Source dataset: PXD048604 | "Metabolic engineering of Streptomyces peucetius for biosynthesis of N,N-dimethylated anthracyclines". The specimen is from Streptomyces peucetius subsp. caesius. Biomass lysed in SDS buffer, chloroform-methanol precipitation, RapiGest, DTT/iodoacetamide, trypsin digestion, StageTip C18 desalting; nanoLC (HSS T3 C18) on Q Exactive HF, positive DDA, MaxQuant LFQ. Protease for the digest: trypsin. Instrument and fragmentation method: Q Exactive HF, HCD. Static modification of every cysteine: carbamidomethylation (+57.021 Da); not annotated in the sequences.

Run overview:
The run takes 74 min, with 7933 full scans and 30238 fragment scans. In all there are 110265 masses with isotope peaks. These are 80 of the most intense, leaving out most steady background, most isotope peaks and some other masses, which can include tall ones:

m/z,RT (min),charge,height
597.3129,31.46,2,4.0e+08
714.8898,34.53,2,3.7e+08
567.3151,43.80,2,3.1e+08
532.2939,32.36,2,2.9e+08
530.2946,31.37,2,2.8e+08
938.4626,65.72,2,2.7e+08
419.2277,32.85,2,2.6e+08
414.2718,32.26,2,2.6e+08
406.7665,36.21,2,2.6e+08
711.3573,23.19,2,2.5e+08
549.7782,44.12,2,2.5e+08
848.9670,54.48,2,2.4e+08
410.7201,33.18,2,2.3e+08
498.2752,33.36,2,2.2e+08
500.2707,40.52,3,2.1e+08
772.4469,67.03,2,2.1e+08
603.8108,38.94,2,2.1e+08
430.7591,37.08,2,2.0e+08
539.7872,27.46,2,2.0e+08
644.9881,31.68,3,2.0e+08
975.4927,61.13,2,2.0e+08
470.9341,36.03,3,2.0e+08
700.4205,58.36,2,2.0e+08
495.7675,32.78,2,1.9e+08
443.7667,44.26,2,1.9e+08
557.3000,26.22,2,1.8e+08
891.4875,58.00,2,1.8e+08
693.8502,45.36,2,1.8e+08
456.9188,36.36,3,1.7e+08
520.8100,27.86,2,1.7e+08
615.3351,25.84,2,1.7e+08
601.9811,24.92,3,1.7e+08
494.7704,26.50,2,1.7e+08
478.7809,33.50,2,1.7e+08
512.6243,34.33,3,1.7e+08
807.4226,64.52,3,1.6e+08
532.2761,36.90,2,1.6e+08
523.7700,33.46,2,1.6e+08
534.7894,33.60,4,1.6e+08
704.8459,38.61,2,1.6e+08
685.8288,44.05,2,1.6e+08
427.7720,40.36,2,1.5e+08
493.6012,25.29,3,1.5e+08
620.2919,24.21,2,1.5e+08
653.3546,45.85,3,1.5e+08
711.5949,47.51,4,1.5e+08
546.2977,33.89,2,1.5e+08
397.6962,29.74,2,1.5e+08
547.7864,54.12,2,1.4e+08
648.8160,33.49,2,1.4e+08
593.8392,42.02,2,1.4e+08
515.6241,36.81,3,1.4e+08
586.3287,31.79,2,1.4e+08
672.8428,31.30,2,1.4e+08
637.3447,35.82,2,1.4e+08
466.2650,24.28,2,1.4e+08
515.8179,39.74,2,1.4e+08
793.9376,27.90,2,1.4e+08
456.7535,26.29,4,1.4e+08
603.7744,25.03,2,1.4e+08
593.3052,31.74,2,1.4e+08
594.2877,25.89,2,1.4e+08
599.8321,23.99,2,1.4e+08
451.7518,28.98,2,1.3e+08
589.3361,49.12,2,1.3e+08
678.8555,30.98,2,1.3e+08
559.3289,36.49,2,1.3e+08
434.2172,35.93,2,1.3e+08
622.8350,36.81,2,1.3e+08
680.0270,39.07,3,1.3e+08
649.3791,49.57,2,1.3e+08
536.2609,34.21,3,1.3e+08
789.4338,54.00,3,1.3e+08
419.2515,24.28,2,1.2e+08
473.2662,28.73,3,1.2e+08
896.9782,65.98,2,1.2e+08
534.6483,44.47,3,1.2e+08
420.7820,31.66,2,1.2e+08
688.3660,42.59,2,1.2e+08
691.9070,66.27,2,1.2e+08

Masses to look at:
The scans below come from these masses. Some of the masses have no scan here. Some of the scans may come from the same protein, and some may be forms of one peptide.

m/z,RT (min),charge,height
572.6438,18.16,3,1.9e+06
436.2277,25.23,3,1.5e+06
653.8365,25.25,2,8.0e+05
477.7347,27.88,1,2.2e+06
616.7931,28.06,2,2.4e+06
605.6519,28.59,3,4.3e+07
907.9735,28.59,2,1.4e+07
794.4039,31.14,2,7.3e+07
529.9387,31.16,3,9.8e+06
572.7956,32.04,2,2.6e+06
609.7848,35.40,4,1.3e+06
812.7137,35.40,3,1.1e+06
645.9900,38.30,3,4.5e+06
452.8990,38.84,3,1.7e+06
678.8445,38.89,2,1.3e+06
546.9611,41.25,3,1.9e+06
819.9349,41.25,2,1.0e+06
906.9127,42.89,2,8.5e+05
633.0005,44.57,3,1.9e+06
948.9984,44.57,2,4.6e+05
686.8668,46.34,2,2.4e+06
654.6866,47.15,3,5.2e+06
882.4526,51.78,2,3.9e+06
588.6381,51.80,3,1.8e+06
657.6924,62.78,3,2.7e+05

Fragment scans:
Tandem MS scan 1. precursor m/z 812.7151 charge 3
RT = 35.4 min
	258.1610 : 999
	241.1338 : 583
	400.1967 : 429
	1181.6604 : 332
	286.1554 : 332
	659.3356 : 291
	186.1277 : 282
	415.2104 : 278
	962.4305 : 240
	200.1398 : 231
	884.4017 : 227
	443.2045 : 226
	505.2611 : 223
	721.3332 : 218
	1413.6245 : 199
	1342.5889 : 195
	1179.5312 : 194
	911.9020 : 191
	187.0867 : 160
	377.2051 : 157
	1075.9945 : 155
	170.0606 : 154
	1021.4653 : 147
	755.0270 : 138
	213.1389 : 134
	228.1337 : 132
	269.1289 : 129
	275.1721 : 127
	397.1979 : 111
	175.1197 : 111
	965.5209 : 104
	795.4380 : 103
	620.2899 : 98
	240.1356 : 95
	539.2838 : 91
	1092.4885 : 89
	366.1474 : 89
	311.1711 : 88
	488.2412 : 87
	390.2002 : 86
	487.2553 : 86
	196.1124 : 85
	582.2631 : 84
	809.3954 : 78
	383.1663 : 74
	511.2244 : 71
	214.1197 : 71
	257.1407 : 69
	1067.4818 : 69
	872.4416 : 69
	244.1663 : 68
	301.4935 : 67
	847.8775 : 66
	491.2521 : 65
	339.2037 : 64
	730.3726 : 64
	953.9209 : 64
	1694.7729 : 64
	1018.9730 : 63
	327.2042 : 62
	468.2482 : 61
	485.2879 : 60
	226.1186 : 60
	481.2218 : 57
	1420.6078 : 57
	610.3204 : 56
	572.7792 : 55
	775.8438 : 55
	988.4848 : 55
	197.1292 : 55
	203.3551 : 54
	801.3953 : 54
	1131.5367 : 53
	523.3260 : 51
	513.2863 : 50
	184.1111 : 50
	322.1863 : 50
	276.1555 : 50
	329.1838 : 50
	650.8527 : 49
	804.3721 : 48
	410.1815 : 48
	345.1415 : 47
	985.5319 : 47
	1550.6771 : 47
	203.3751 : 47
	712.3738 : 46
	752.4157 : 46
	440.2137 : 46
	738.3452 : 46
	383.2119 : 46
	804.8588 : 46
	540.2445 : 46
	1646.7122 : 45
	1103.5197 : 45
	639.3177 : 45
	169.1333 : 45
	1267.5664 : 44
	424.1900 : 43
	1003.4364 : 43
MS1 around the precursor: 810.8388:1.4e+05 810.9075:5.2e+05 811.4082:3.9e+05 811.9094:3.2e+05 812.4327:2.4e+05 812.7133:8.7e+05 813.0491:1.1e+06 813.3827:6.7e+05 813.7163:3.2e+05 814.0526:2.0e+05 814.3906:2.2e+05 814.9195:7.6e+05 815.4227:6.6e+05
Ranked matches: {"WVNLTGASGHAYSAHYTDQTEK": "very strong"}
Fragment annotation: 200.1398 NL-CO internal, 214.1197 VN internal, 228.1337 NL internal, 258.1610 a2, 276.1555 y2, 286.1554 b2, 311.1711 NLT-H2O internal, 327.2042 VNL internal, 329.1838 NLT internal, 345.1415 TDQ internal, 377.2051 y3, 383.1663 b3-NH3, 400.1967 b3, 485.2879 a4, 487.2553 y4-H2O, 488.2412 y4-NH3, 505.2611 y4, 511.2244 y8(2+), 513.2863 b4, 620.2899 y5, 721.3332 y6, 775.8438 y13(2+), 804.3721 y14(2+), 847.8775 y15(2+), 884.4017 y7, 911.9020 y17(2+), 953.9209 y18-NH3(2+), 962.4305 y18(2+), 1003.4364 y8-H2O, 1018.9730 y19(2+), 1021.4653 y8, 1067.4818 y20-NH3(2+), 1075.9945 y20(2+), 1092.4885 y9, 1179.5312 y10, 1342.5889 y11, 1413.6245 y12, 1550.6771 y13, 1694.7729 y15

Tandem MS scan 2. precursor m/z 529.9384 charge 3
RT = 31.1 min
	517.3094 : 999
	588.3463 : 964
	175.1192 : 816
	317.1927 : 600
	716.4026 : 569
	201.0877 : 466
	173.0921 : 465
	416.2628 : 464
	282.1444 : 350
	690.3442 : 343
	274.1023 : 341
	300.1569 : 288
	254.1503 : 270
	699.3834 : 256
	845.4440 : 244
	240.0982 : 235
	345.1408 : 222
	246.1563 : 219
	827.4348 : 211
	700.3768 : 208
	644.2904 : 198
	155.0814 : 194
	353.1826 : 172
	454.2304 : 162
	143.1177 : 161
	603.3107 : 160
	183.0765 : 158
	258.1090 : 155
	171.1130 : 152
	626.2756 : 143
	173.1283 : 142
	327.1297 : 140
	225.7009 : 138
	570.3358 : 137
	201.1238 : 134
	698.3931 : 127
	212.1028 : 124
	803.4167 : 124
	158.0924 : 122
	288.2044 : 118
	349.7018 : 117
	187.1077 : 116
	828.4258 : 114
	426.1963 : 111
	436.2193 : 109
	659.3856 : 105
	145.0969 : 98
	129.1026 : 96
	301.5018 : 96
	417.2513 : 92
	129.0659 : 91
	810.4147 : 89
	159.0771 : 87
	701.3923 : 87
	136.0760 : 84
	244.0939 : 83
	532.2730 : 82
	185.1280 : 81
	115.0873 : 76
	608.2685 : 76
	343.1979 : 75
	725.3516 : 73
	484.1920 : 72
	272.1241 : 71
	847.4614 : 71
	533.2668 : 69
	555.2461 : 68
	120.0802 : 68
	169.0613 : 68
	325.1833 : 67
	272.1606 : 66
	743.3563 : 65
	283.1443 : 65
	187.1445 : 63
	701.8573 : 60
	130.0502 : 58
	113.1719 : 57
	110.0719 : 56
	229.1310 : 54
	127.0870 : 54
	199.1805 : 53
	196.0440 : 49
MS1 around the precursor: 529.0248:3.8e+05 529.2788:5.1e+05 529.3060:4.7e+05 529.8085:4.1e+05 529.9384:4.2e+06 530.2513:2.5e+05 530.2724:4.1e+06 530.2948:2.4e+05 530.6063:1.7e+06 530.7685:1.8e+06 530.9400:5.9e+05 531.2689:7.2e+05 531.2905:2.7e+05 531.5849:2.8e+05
Ranked matches: {"EAVATGDVEQATVAAR": "very strong"}
From: Small ribosomal subunit protein bS20 (rpsT, A0ABY6I7W6)
Fragment annotation: 143.1177 AV-CO internal, 158.0924 y1-NH3, 159.0771 TG internal, 171.1130 AV internal, 173.0921 a2, 173.1283 TV-CO internal, 175.1192 y1, 183.0765 b2-H2O, 201.0877 b2, 201.1238 TV internal, 229.1310 y2-NH3, 240.0982 EQ-H2O internal, 246.1563 y2, 258.1090 EQ internal, 272.1241 GDV internal, 272.1606 a3, 274.1023 TGD internal, 282.1444 b3-H2O, 300.1569 b3, 317.1927 y3, 343.1979 AVAT internal, 345.1408 ATGD internal, 349.7018 y7-H2O(2+), 353.1826 b4-H2O, 416.2628 y4, 454.2304 b5-H2O, 517.3094 y5, 570.3358 y6-H2O, 588.3463 y6, 626.2756 b7-H2O, 644.2904 b7, 698.3931 y7-H2O, 699.3834 y7-NH3, 716.4026 y7, 725.3516 b8-H2O, 743.3563 b8, 827.4348 y8-H2O, 828.4258 y8-NH3, 845.4440 y8

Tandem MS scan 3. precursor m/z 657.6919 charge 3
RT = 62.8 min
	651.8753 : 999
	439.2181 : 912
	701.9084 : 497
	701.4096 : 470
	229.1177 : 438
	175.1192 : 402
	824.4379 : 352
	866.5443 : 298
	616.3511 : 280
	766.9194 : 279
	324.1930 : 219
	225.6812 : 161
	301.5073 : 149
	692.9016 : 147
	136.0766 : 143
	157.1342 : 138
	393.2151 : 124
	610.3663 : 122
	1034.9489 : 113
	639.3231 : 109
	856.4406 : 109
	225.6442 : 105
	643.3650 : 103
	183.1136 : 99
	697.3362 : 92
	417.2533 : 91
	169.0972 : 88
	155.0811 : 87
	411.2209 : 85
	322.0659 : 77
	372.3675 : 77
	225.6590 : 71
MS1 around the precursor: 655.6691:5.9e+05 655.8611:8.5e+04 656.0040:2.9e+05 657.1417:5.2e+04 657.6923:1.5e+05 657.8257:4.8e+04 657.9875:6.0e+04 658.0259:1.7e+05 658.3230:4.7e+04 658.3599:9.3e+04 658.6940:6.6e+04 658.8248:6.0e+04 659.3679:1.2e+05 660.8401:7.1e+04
Ranked matches: {"[Gln->pyro-Glu]-QVLDMVASIAGHRPPAVAR": "strong"}
From: Dihydropteroate synthase (folP, A0ABY6IB47)
Fragment annotation: 169.0972 PA internal, 175.1192 y1, 183.1136 a2, 229.1177 LD internal, 324.1930 b3, 411.2209 a4, 439.2181 b4, 610.3663 y6, 616.3511 y12(2+), 643.3650 y13-NH3(2+), 651.8753 y13(2+), 692.9016 y14-NH3(2+), 701.4096 y14(2+), 701.9084 y14(2+) M+1, 766.9194 y15(2+), 824.4379 y16(2+)

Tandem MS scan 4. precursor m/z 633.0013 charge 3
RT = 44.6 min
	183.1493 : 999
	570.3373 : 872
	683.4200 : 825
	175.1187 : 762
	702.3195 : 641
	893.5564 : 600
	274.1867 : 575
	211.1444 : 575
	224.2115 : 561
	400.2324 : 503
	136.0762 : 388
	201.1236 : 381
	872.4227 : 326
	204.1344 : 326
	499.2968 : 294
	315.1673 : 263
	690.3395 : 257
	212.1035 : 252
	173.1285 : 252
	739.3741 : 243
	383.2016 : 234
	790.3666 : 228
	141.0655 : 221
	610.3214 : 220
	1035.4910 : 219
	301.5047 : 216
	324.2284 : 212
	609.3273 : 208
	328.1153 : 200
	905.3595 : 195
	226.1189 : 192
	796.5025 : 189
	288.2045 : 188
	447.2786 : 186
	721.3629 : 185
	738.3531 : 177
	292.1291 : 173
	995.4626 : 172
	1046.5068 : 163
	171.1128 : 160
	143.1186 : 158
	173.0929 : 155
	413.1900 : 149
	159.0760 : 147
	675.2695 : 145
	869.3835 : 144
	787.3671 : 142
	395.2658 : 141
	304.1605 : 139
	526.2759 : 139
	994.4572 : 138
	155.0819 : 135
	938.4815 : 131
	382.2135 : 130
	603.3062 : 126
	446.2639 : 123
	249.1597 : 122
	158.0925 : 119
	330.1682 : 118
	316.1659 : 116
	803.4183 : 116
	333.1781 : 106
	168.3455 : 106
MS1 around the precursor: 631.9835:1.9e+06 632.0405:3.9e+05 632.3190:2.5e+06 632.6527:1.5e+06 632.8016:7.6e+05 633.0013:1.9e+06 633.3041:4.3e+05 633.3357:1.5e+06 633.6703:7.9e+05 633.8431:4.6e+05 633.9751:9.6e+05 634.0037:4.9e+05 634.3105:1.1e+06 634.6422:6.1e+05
Ranked matches: {"AEDKCATEVPLLAVPQR": "very strong"}
Fragment annotation: 158.0925 y1-NH3, 173.0929 a2, 175.1187 y1, 324.2284 PLL internal, 330.1682 TEV internal, 383.2016 y3-NH3, 395.2658 PLLA internal, 400.2324 y3, 447.2786 y8(2+), 499.2968 y4, 570.3373 y5, 675.2695 b6, 683.4200 y6, 796.5025 y7, 893.5564 y8, 905.3595 b8
Likely co-fragmented peptide: AFGHISTGGGASLEYLEGK/3 at m/z 631.98, with 204.1344 y2, 333.1781 y3, 413.1900 b4, 526.2759 b5, 609.3273 y5, 938.4815 y8

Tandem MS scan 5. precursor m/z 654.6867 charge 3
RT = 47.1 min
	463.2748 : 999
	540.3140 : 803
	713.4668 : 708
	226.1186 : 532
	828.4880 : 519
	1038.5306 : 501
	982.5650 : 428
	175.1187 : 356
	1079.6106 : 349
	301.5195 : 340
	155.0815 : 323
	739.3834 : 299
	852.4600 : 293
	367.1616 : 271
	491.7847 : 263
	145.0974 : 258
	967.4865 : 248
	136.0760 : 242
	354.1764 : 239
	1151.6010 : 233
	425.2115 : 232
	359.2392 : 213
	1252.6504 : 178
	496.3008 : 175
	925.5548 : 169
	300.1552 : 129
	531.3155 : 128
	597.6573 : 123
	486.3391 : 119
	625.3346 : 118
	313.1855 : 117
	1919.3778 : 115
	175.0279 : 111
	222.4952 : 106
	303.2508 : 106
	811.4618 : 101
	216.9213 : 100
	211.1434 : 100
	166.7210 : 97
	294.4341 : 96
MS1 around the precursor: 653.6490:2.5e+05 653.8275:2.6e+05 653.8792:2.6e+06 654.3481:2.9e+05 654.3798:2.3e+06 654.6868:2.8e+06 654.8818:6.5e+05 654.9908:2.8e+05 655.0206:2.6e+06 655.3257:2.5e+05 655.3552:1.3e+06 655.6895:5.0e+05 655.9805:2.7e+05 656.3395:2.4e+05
Ranked matches: {"TAPQQAITLADLNEHALR": "very strong"}
Fragment annotation: 145.0974 a2, 155.0815 b2-H2O, 175.1187 y1, 300.1552 LAD internal, 313.1855 QAI internal, 354.1764 PQQ internal, 359.2392 y3, 425.2115 APQQ internal, 496.3008 y4, 625.3346 y5, 739.3834 y6, 852.4600 y7, 967.4865 y8, 1038.5306 y9, 1151.6010 y10, 1252.6504 y11

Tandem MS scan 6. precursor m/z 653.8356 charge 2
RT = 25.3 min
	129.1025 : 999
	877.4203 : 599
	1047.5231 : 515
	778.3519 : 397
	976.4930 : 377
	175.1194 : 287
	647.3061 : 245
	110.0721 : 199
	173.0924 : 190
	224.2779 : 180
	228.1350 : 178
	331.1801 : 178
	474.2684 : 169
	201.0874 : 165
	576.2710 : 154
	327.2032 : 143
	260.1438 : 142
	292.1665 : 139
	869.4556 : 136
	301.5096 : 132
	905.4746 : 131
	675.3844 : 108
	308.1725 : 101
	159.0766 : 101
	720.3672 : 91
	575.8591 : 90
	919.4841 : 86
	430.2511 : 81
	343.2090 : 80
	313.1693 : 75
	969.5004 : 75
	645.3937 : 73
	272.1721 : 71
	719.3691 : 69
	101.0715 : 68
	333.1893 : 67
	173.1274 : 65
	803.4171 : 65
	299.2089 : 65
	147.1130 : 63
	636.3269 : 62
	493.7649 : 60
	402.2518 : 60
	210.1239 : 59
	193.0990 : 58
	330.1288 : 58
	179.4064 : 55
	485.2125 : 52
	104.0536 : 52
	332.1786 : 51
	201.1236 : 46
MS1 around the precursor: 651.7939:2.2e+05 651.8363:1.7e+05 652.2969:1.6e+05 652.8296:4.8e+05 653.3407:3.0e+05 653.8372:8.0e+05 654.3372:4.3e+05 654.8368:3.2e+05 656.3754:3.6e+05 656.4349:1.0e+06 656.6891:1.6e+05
Ranked matches: {"MKAVVMAGGEGTR": "very strong"}
Fragment annotation: 104.0536 imm. M, 159.0766 GT internal, 175.1194 y1, 260.1438 b2, 299.2089 KAV internal, 313.1693 b3-H2O, 331.1801 b3, 333.1893 y3, 402.2518 a4, 430.2511 b4, 576.2710 y6, 647.3061 y7, 778.3519 y8, 877.4203 y9, 976.4930 y10, 1047.5231 y11

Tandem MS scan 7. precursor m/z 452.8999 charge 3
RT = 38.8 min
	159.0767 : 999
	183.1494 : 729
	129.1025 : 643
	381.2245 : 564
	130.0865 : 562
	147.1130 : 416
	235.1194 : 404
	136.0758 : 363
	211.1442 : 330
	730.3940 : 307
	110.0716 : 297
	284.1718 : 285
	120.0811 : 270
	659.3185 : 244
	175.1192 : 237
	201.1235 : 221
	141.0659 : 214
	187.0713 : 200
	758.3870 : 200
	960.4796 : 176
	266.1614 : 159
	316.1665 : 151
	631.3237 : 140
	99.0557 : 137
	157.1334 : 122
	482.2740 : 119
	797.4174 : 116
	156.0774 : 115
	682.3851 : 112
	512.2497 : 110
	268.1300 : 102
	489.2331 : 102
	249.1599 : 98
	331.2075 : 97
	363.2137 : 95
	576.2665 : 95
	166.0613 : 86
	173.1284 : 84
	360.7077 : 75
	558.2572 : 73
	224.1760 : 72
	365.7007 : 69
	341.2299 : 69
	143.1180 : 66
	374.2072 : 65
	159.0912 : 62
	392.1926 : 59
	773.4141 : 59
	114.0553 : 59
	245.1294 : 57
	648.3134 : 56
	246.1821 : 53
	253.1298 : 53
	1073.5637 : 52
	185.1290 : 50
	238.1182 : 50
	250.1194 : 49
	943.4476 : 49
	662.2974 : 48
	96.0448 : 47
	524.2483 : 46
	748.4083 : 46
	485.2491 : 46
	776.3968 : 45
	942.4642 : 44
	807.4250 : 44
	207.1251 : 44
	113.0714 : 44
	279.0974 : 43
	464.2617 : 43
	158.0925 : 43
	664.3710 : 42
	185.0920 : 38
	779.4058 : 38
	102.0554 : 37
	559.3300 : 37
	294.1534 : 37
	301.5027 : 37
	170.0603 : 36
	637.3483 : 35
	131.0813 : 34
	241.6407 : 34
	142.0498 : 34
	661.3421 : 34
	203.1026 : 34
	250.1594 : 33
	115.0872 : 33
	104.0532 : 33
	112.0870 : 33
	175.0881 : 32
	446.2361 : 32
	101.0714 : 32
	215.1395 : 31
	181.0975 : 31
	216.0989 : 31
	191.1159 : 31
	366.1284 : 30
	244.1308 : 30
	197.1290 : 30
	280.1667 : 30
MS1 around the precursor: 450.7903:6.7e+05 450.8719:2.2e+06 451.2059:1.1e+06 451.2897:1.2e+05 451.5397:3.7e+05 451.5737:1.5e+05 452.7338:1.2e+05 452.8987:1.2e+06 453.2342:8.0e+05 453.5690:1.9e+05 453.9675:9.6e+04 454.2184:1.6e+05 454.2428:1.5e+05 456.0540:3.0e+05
Ranked matches: {"DAPLYDSLTPHK": "very strong"}
Fragment annotation: 110.0716 imm. H, 129.1025 y1-H2O, 130.0865 y1-NH3, 136.0758 imm. Y, 147.1130 y1, 159.0767 a2, 187.0713 b2, 191.1159 y3(2+), 241.6407 y4(2+), 266.1614 y2-H2O, 284.1718 y2, 363.2137 y3-H2O, 366.1284 YDS internal, 374.2072 PLY internal, 381.2245 y3, 464.2617 y4-H2O, 482.2740 y4, 489.2331 PLYD internal, 576.2665 PLYDS internal, 682.3851 y6, 779.4058 y7-H2O, 797.4174 y7, 942.4642 y8-H2O, 943.4476 y8-NH3, 960.4796 y8, 1073.5637 y9

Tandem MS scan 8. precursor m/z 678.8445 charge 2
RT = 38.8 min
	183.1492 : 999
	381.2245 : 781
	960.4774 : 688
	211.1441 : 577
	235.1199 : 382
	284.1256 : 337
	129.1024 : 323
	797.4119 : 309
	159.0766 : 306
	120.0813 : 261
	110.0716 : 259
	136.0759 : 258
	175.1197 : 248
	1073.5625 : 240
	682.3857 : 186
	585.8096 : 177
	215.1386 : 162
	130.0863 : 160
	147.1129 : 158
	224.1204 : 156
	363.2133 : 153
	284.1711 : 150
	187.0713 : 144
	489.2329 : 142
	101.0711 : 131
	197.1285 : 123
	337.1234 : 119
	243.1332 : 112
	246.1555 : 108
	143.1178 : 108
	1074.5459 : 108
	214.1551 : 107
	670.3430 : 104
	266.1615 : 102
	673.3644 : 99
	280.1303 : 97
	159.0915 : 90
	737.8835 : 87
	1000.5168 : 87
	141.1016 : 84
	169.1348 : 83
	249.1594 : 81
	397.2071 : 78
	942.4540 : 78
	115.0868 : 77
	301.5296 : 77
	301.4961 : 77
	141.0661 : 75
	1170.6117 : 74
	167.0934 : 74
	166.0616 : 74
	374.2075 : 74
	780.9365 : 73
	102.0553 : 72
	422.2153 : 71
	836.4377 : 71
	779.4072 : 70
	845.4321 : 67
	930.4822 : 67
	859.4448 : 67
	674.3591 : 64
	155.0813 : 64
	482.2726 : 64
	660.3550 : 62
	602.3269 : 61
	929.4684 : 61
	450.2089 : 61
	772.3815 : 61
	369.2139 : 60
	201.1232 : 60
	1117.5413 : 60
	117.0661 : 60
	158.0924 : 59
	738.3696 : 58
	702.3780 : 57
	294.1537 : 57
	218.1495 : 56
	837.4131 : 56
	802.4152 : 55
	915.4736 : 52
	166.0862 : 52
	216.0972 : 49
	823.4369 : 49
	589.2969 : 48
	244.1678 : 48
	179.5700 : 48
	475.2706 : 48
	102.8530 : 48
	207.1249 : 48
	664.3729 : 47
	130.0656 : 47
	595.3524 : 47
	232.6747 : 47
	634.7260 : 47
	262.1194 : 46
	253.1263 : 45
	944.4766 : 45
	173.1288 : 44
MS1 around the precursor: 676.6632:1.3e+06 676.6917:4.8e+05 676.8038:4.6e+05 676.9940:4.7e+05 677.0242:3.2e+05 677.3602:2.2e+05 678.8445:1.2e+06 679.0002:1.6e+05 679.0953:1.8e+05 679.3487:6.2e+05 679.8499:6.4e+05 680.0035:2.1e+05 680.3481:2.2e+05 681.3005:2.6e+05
The same neutral mass as scan 7, in a different charge state and at about the same time. Shared peaks include scan 7's y1, y2, y3, y4, y6, y7, y8 and y9.
Ranked matches: {"DAPLYDSLTPHK": "very strong"}
Fragment annotation: 110.0716 imm. H, 129.1024 y1-H2O, 130.0863 y1-NH3, 136.0759 imm. Y, 147.1129 y1, 159.0766 a2, 187.0713 b2, 266.1615 y2-H2O, 284.1256 b3, 284.1711 y2, 363.2133 y3-H2O, 369.2139 a4, 374.2075 PLY internal, 381.2245 y3, 397.2071 b4, 482.2726 y4, 489.2329 PLYD internal, 585.8096 y10(2+), 595.3524 y5, 664.3729 y6-H2O, 682.3857 y6, 779.4072 y7-H2O, 797.4119 y7, 960.4774 y8, 1073.5625 y9, 1170.6117 y10

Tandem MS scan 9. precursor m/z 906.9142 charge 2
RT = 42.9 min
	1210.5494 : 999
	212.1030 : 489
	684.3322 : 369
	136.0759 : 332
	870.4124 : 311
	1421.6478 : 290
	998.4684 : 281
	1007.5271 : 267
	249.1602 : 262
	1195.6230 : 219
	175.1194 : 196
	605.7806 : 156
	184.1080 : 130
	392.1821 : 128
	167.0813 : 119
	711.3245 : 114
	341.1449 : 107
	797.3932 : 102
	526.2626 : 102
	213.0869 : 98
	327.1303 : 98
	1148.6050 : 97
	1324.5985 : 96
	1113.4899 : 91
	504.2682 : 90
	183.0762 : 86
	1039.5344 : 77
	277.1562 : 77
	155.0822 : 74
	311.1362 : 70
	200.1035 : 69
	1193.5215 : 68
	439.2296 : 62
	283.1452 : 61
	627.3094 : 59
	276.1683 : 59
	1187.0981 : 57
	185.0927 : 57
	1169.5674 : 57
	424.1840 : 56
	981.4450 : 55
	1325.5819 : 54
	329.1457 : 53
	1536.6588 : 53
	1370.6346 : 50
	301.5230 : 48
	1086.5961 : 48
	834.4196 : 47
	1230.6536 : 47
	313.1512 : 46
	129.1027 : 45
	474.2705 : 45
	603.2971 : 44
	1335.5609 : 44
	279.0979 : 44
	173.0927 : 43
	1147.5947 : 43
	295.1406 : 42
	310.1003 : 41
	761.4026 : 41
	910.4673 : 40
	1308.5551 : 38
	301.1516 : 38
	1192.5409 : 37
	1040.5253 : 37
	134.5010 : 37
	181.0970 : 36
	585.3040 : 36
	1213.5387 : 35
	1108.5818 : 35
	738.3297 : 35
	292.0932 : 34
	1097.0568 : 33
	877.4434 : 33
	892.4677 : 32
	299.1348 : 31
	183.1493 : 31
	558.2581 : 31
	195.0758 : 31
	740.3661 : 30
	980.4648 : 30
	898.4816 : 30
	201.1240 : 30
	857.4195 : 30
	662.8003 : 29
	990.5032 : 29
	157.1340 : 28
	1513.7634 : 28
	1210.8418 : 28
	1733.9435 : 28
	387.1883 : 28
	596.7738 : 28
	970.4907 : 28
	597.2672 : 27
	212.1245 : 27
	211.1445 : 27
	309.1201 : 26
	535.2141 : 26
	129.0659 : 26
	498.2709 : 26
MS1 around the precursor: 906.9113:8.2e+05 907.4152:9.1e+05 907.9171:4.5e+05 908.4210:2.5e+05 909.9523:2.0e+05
Ranked matches: {"LYDPNPDQWGTSYTR": "very strong"}
Fragment annotation: 136.0759 imm. Y, 175.1194 y1, 184.1080 PN-CO internal, 185.0927 DP-CO internal, 212.1030 PN internal, 213.0869 DP internal, 249.1602 a2, 276.1683 y2, 277.1562 b2, 279.0979 YD internal, 327.1303 DPN internal, 341.1449 PDQ internal, 392.1821 b3, 424.1840 DPNP internal, 439.2296 y3, 526.2626 y4, 596.7738 y10-H2O(2+), 597.2672 y10-NH3(2+), 605.7806 y10(2+), 627.3094 y5, 662.8003 y11(2+), 684.3322 y6, 711.3245 y12(2+), 870.4124 y7, 980.4648 y8-H2O, 981.4450 y8-NH3, 998.4684 y8, 1113.4899 y9, 1192.5409 y10-H2O, 1193.5215 y10-NH3, 1210.5494 y10, 1324.5985 y11, 1421.6478 y12, 1536.6588 y13

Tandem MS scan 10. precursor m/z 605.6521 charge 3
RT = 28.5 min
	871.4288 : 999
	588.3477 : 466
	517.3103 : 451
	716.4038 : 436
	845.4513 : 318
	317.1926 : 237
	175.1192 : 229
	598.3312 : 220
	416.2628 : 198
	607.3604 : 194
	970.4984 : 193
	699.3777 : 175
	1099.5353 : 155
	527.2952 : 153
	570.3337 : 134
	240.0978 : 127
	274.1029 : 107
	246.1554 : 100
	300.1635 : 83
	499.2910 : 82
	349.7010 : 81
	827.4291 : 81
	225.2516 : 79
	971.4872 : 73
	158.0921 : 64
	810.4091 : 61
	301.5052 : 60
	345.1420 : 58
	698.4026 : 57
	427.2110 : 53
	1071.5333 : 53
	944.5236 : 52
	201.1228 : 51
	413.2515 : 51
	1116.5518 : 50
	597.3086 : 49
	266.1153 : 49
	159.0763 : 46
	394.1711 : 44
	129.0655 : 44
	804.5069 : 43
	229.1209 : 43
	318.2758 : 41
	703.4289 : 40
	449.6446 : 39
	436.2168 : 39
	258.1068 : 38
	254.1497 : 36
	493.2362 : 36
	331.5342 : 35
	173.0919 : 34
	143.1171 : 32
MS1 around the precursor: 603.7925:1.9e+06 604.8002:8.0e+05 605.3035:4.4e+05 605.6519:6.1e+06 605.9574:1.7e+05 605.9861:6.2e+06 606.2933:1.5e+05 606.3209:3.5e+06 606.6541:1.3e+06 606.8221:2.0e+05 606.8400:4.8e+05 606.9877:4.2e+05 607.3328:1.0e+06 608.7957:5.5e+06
Relative to scan 2, this peptide measures about 227.14 Da heavier. Shared peaks include that scan's y1, y2, y3, y4, y5, y6, y7 and y8. Shifted by that mass: that scan's b3 to 527.2952 (b5 here), b7 to 871.4288 (b9 here), b8 to 970.4984 (b10 here).
Ranked matches: {"AREAVATGDVEQATVAAR": "very strong"}
From: Small ribosomal subunit protein bS20 (rpsT, A0ABY6I7W6)
Fragment annotation: 158.0921 y1-NH3, 159.0763 TG internal, 173.0919 AT internal, 175.1192 y1, 201.1228 TV internal, 229.1209 VE internal, 240.0978 EQ-H2O internal, 246.1554 y2, 258.1068 EQ internal, 274.1029 TGD internal, 300.1635 y3-NH3, 317.1926 y3, 345.1420 ATGD internal, 349.7010 y7-H2O(2+), 416.2628 y4, 427.2110 b9-H2O(2+), 436.2168 b9(2+), 517.3103 y5, 527.2952 b5, 570.3337 y6-H2O, 588.3477 y6, 598.3312 b6, 698.4026 y7-H2O, 699.3777 b7, 716.4038 y7, 827.4291 y8-H2O, 845.4513 y8, 871.4288 b9, 944.5236 y9, 970.4984 b10, 1099.5353 b11, 1116.5518 y11

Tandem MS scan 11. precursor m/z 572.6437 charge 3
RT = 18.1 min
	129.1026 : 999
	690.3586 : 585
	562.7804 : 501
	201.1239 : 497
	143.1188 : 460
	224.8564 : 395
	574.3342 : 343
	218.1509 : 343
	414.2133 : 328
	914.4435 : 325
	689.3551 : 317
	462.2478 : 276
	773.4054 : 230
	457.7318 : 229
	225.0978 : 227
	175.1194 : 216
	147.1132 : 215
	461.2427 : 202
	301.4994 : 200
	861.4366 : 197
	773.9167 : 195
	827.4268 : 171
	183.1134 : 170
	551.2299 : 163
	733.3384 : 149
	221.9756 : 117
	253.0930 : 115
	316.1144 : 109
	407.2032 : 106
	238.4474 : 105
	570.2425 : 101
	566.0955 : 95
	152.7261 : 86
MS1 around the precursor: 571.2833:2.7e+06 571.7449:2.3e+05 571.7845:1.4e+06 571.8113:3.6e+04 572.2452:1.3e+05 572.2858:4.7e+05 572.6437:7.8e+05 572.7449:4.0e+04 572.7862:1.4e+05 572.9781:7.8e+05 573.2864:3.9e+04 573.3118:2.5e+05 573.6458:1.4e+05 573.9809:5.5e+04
Ranked matches: no peptide assigned

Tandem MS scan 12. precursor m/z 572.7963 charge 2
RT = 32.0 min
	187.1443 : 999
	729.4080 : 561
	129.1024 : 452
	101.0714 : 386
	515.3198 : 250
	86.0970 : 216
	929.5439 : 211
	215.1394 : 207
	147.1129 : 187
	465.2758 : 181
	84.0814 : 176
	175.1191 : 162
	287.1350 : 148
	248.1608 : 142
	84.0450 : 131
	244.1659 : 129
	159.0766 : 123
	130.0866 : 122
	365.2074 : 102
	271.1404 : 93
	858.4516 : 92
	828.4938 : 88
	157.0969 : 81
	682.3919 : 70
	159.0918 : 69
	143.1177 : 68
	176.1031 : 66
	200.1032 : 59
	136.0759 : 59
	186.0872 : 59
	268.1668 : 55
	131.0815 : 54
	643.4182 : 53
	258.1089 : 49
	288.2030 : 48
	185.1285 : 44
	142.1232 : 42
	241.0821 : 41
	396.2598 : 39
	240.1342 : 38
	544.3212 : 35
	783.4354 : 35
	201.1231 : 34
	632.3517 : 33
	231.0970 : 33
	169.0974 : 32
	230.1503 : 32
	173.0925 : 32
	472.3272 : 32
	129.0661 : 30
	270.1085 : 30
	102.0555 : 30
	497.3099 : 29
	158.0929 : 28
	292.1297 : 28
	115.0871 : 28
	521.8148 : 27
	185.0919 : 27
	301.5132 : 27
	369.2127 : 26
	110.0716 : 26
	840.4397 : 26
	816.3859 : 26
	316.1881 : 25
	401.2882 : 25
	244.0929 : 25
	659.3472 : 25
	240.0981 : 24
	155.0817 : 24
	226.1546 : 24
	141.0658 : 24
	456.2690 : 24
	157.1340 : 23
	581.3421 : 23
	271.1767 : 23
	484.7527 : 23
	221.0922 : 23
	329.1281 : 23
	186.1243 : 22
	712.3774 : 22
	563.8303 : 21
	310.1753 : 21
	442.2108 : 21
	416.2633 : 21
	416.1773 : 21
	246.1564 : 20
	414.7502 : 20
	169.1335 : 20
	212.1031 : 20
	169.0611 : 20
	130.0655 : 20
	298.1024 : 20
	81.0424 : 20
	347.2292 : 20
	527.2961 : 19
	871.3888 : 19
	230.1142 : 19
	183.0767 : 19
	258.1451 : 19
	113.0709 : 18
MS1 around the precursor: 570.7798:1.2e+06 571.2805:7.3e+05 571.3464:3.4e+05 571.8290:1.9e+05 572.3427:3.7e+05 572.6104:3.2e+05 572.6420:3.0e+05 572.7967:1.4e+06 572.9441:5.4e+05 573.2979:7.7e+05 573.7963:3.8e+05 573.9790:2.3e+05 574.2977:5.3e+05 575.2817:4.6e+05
Ranked matches: {"TGQEPCAILR": "very strong"}
Fragment annotation: 84.0450 imm. E-H2O, 86.0970 imm. L/I, 101.0714 imm. Q, 102.0555 imm. E, 131.0815 a2, 141.0658 b2-H2O, 158.0929 y1-NH3, 159.0766 b2, 175.1191 y1, 270.1085 b3-NH3, 271.1767 y2-NH3, 287.1350 b3, 288.2030 y2, 329.1281 PCA internal, 365.2074 y6(2+), 401.2882 y3, 416.1773 b4, 442.2108 PCAI internal, 472.3272 y4, 484.7527 y8-H2O(2+), 632.3517 y5, 712.3774 y6-NH3, 729.4080 y6, 840.4397 y7-H2O, 858.4516 y7

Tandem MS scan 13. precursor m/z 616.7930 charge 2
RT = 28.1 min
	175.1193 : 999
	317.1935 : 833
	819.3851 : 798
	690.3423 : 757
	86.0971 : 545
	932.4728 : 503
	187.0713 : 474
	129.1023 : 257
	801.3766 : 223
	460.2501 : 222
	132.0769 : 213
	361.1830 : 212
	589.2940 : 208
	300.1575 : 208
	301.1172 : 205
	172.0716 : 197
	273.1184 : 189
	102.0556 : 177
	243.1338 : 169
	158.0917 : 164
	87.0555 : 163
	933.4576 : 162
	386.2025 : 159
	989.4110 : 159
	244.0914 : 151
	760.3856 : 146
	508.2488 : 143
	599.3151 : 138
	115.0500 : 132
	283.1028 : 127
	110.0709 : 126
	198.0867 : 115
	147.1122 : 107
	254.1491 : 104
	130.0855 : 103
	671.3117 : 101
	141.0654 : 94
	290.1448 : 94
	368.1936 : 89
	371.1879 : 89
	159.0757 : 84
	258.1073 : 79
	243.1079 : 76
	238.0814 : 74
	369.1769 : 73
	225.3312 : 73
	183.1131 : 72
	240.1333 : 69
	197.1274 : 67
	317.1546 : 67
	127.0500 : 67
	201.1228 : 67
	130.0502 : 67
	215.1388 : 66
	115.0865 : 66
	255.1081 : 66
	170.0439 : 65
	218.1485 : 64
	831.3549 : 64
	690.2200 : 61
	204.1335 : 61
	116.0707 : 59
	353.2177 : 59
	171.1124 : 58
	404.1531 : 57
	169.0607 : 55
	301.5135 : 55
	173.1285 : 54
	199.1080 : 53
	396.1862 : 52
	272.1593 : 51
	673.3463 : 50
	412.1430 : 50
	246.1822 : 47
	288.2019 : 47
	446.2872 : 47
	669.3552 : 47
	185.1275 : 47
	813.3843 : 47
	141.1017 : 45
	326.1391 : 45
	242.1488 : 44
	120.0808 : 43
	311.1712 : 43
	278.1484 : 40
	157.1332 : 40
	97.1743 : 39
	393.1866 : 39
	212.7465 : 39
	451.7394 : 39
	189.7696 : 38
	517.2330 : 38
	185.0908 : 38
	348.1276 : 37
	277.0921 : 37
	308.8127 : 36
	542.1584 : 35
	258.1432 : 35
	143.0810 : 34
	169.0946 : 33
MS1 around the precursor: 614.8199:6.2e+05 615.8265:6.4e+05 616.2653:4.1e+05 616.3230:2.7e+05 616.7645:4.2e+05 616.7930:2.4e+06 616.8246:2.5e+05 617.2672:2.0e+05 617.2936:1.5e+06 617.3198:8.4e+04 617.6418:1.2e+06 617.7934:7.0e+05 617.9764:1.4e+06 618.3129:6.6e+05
Ranked matches: {"GGGELETEVADR": "very strong"}
From: Histidine phosphatase family protein (OGH68_11690, A0ABY6IL96)
Fragment annotation: 86.0971 imm. L/I, 87.0555 a2, 102.0556 imm. E, 115.0500 b2, 158.0917 y1-NH3, 159.0757 GE-CO internal, 169.0607 GE-H2O internal, 171.1124 VA internal, 172.0716 b3, 175.1193 y1, 187.0713 GE internal, 215.1388 EL-CO internal, 243.1338 EL internal, 244.0914 GGE internal, 273.1184 y2-NH3, 283.1028 b4-H2O, 290.1448 y2, 300.1575 GEL internal, 301.1172 b4, 361.1830 y3, 396.1862 b5-H2O, 460.2501 y4, 589.2940 y5, 690.3423 y6, 801.3766 y7-H2O, 819.3851 y7, 932.4728 y8

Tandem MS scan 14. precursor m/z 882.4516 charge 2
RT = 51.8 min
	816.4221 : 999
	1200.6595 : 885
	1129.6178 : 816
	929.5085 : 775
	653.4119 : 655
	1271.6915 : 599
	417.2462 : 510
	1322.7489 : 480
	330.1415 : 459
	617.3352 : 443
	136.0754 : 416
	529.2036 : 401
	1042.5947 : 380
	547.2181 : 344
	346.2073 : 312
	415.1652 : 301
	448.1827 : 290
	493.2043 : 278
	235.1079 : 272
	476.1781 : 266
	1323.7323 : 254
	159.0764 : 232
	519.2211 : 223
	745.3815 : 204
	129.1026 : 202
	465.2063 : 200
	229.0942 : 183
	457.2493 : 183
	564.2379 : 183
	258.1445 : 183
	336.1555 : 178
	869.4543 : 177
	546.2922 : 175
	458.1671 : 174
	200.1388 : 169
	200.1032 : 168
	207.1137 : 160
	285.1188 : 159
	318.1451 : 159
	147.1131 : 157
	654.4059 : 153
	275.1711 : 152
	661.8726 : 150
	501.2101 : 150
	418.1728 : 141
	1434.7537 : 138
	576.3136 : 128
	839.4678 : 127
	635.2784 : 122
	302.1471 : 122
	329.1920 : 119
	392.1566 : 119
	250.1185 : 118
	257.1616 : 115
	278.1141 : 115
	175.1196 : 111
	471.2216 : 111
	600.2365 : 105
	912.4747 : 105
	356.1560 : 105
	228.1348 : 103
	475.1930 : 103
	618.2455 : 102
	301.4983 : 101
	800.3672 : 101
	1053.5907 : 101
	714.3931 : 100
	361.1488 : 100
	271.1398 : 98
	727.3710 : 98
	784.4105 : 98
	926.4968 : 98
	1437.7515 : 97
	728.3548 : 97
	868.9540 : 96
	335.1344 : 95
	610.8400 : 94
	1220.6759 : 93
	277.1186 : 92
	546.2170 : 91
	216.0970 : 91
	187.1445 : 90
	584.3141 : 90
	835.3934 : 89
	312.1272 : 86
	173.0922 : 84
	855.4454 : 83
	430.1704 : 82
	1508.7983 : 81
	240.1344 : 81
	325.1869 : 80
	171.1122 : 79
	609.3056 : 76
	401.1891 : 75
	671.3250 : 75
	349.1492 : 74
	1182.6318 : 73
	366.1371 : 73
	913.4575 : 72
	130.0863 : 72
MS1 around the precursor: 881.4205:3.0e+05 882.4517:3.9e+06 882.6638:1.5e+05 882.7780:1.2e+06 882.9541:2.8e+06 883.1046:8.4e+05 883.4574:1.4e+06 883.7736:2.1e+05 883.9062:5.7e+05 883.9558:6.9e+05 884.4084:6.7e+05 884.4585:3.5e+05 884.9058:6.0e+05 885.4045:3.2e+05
Ranked matches: {"TGGNYAASLLAQAEAAQK": "very strong"}
Fragment annotation: 129.1026 y1-H2O, 130.0863 y1-NH3, 136.0754 imm. Y, 147.1131 y1, 159.0764 b2, 200.1032 AQ internal, 207.1137 YA-CO internal, 216.0970 b3, 229.0942 GGN internal, 235.1079 YA internal, 250.1185 NY-CO internal, 257.1616 y2-H2O, 258.1445 y2-NH3, 271.1398 AQA internal, 275.1711 y2, 278.1141 NY internal, 302.1471 a4, 312.1272 b4-H2O, 330.1415 b4, 335.1344 GNY internal, 346.2073 y3, 349.1492 NYA internal, 392.1566 GGNY internal, 417.2462 y4, 465.2063 a5, 475.1930 b5-H2O, 476.1781 b5-NH3, 493.2043 b5, 546.2922 y5, 547.2181 b6-NH3, 564.2379 b6, 617.3352 y6, 618.2455 b7-NH3, 635.2784 b7, 727.3710 y7-H2O, 728.3548 y7-NH3, 745.3815 y7, 816.4221 y8, 835.3934 b9, 912.4747 y9-NH3, 929.5085 y9, 1042.5947 y10, 1129.6178 y11, 1182.6318 y12-H2O, 1200.6595 y12, 1271.6915 y13, 1434.7537 y14

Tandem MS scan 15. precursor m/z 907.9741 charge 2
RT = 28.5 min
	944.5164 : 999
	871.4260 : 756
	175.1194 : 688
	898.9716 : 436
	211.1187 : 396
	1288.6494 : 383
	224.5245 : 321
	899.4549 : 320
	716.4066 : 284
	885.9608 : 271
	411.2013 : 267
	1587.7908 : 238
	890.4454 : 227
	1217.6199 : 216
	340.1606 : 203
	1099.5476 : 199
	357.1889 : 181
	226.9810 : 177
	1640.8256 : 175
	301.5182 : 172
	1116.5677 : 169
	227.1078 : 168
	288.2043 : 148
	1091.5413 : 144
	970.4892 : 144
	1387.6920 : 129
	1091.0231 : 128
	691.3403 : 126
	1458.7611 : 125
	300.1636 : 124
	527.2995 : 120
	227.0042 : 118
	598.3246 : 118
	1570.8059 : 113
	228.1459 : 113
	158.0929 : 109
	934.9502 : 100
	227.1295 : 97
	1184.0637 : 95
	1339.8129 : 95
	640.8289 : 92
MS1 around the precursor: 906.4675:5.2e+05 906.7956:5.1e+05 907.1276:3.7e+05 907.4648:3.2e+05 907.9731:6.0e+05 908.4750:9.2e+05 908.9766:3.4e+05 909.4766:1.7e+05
The same neutral mass as scan 10, at another charge and at about the same time. The peaks in common include scan 10's b6, b9, b10, b11, y1, y7, y9 and y11.
Ranked matches: {"AREAVATGDVEQATVAAR": "very strong"}
From: Small ribosomal subunit protein bS20 (rpsT, A0ABY6I7W6)
Fragment annotation: 158.0929 y1-NH3, 175.1194 y1, 211.1187 b2-NH3, 228.1459 b2, 300.1636 y3-NH3, 340.1606 b3-NH3, 357.1889 b3, 411.2013 b4-NH3, 527.2995 b5, 598.3246 b6, 691.3403 b14-H2O(2+), 716.4066 y7, 871.4260 b9, 898.9716 parent-H2O(2+), 899.4549 parent-NH3(2+), 944.5164 y9, 970.4892 b10, 1099.5476 b11, 1116.5677 y11, 1217.6199 y12, 1288.6494 y13, 1458.7611 y15, 1587.7908 y16, 1640.8256 b17

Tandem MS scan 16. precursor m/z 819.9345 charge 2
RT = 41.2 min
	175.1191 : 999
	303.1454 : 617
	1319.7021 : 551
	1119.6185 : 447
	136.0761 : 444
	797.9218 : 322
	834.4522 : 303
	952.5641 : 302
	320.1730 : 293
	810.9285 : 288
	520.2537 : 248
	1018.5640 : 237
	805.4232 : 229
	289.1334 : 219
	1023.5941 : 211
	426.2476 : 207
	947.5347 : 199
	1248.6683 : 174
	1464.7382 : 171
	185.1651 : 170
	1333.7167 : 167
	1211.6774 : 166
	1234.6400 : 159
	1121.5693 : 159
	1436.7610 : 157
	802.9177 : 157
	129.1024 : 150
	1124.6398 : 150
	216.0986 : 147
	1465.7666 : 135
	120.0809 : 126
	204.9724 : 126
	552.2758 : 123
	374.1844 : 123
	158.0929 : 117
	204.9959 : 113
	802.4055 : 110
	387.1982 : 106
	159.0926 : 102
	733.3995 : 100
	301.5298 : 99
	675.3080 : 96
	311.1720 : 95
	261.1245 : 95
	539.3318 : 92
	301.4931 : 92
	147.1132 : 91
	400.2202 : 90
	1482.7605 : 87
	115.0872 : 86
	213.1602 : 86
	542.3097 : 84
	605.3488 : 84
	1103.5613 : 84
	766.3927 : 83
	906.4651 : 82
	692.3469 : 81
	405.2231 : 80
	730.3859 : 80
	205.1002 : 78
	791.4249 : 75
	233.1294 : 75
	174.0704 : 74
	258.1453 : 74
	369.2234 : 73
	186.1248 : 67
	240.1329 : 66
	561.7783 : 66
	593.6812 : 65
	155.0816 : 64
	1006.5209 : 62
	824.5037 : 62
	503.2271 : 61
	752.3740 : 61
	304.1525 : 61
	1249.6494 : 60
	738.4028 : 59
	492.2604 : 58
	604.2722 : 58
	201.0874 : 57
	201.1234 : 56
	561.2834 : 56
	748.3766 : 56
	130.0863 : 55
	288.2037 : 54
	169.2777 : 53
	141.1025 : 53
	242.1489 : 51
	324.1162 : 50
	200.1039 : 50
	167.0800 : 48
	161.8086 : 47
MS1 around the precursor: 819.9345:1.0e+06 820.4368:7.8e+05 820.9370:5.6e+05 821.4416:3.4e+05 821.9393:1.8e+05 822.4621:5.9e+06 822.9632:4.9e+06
Ranked matches: {"YRAETAITQSLVMR": "very strong"}
Fragment annotation: 136.0761 imm. Y, 158.0929 y1-NH3, 175.1191 y1, 185.1651 LV-CO internal, 201.0874 AE internal, 201.1234 SL internal, 213.1602 LV internal, 216.0986 QS internal, 289.1334 y2-NH3, 303.1454 b2-NH3, 320.1730 b2, 374.1844 b3-NH3, 405.2231 y3, 492.2604 a4, 503.2271 b4-NH3, 520.2537 b4, 552.2758 b10-H2O(2+), 561.2834 b10(2+), 604.2722 b5-NH3, 605.3488 y5, 675.3080 b6-NH3, 692.3469 b6, 733.3995 y6, 738.4028 y13(2+), 805.4232 b7, 810.9285 parent-H2O(2+), 834.4522 y7, 906.4651 b8, 947.5347 y8, 1018.5640 y9, 1103.5613 b10-H2O, 1119.6185 y10, 1121.5693 b10, 1234.6400 b11, 1248.6683 y11, 1319.7021 y12, 1333.7167 b12, 1436.7610 a13, 1464.7382 b13

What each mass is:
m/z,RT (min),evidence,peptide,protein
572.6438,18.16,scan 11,unlabelled,-
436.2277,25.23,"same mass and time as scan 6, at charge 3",MKAVVMAGGEGTR,-
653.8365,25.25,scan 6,MKAVVMAGGEGTR,-
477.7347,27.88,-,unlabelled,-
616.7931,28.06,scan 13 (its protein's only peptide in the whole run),GGGELETEVADR,Histidine phosphatase family protein (A0ABY6IL96) (rests on one peptide)
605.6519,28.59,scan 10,AREAVATGDVEQATVAAR,rpsT
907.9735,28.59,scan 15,AREAVATGDVEQATVAAR,rpsT
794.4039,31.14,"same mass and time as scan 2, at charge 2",EAVATGDVEQATVAAR,rpsT
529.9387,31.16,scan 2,EAVATGDVEQATVAAR,rpsT
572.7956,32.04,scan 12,TGQEPCAILR,-
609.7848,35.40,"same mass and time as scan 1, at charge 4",WVNLTGASGHAYSAHYTDQTEK,-
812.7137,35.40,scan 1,WVNLTGASGHAYSAHYTDQTEK,-
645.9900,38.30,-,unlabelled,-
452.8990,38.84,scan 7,DAPLYDSLTPHK,-
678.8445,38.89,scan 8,DAPLYDSLTPHK,-
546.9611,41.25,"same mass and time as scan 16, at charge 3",YRAETAITQSLVMR,-
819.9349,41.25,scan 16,YRAETAITQSLVMR,-
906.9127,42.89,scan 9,LYDPNPDQWGTSYTR,-
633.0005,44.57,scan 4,AEDKCATEVPLLAVPQR,-
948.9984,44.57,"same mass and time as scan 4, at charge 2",AEDKCATEVPLLAVPQR,-
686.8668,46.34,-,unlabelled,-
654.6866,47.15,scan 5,TAPQQAITLADLNEHALR,-
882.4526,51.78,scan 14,TGGNYAASLLAQAEAAQK,-
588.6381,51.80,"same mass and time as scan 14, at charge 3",TGGNYAASLLAQAEAAQK,-
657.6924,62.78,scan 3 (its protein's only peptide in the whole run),[Gln->pyro-Glu]-QVLDMVASIAGHRPPAVAR,folP (rests on one peptide)

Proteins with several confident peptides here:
- Scans 2, 10 and 15: 2 peptides of Small ribosomal subunit protein bS20 (rpsT, A0ABY6I7W6). These scans cover residues 35-52 of its 88 residues.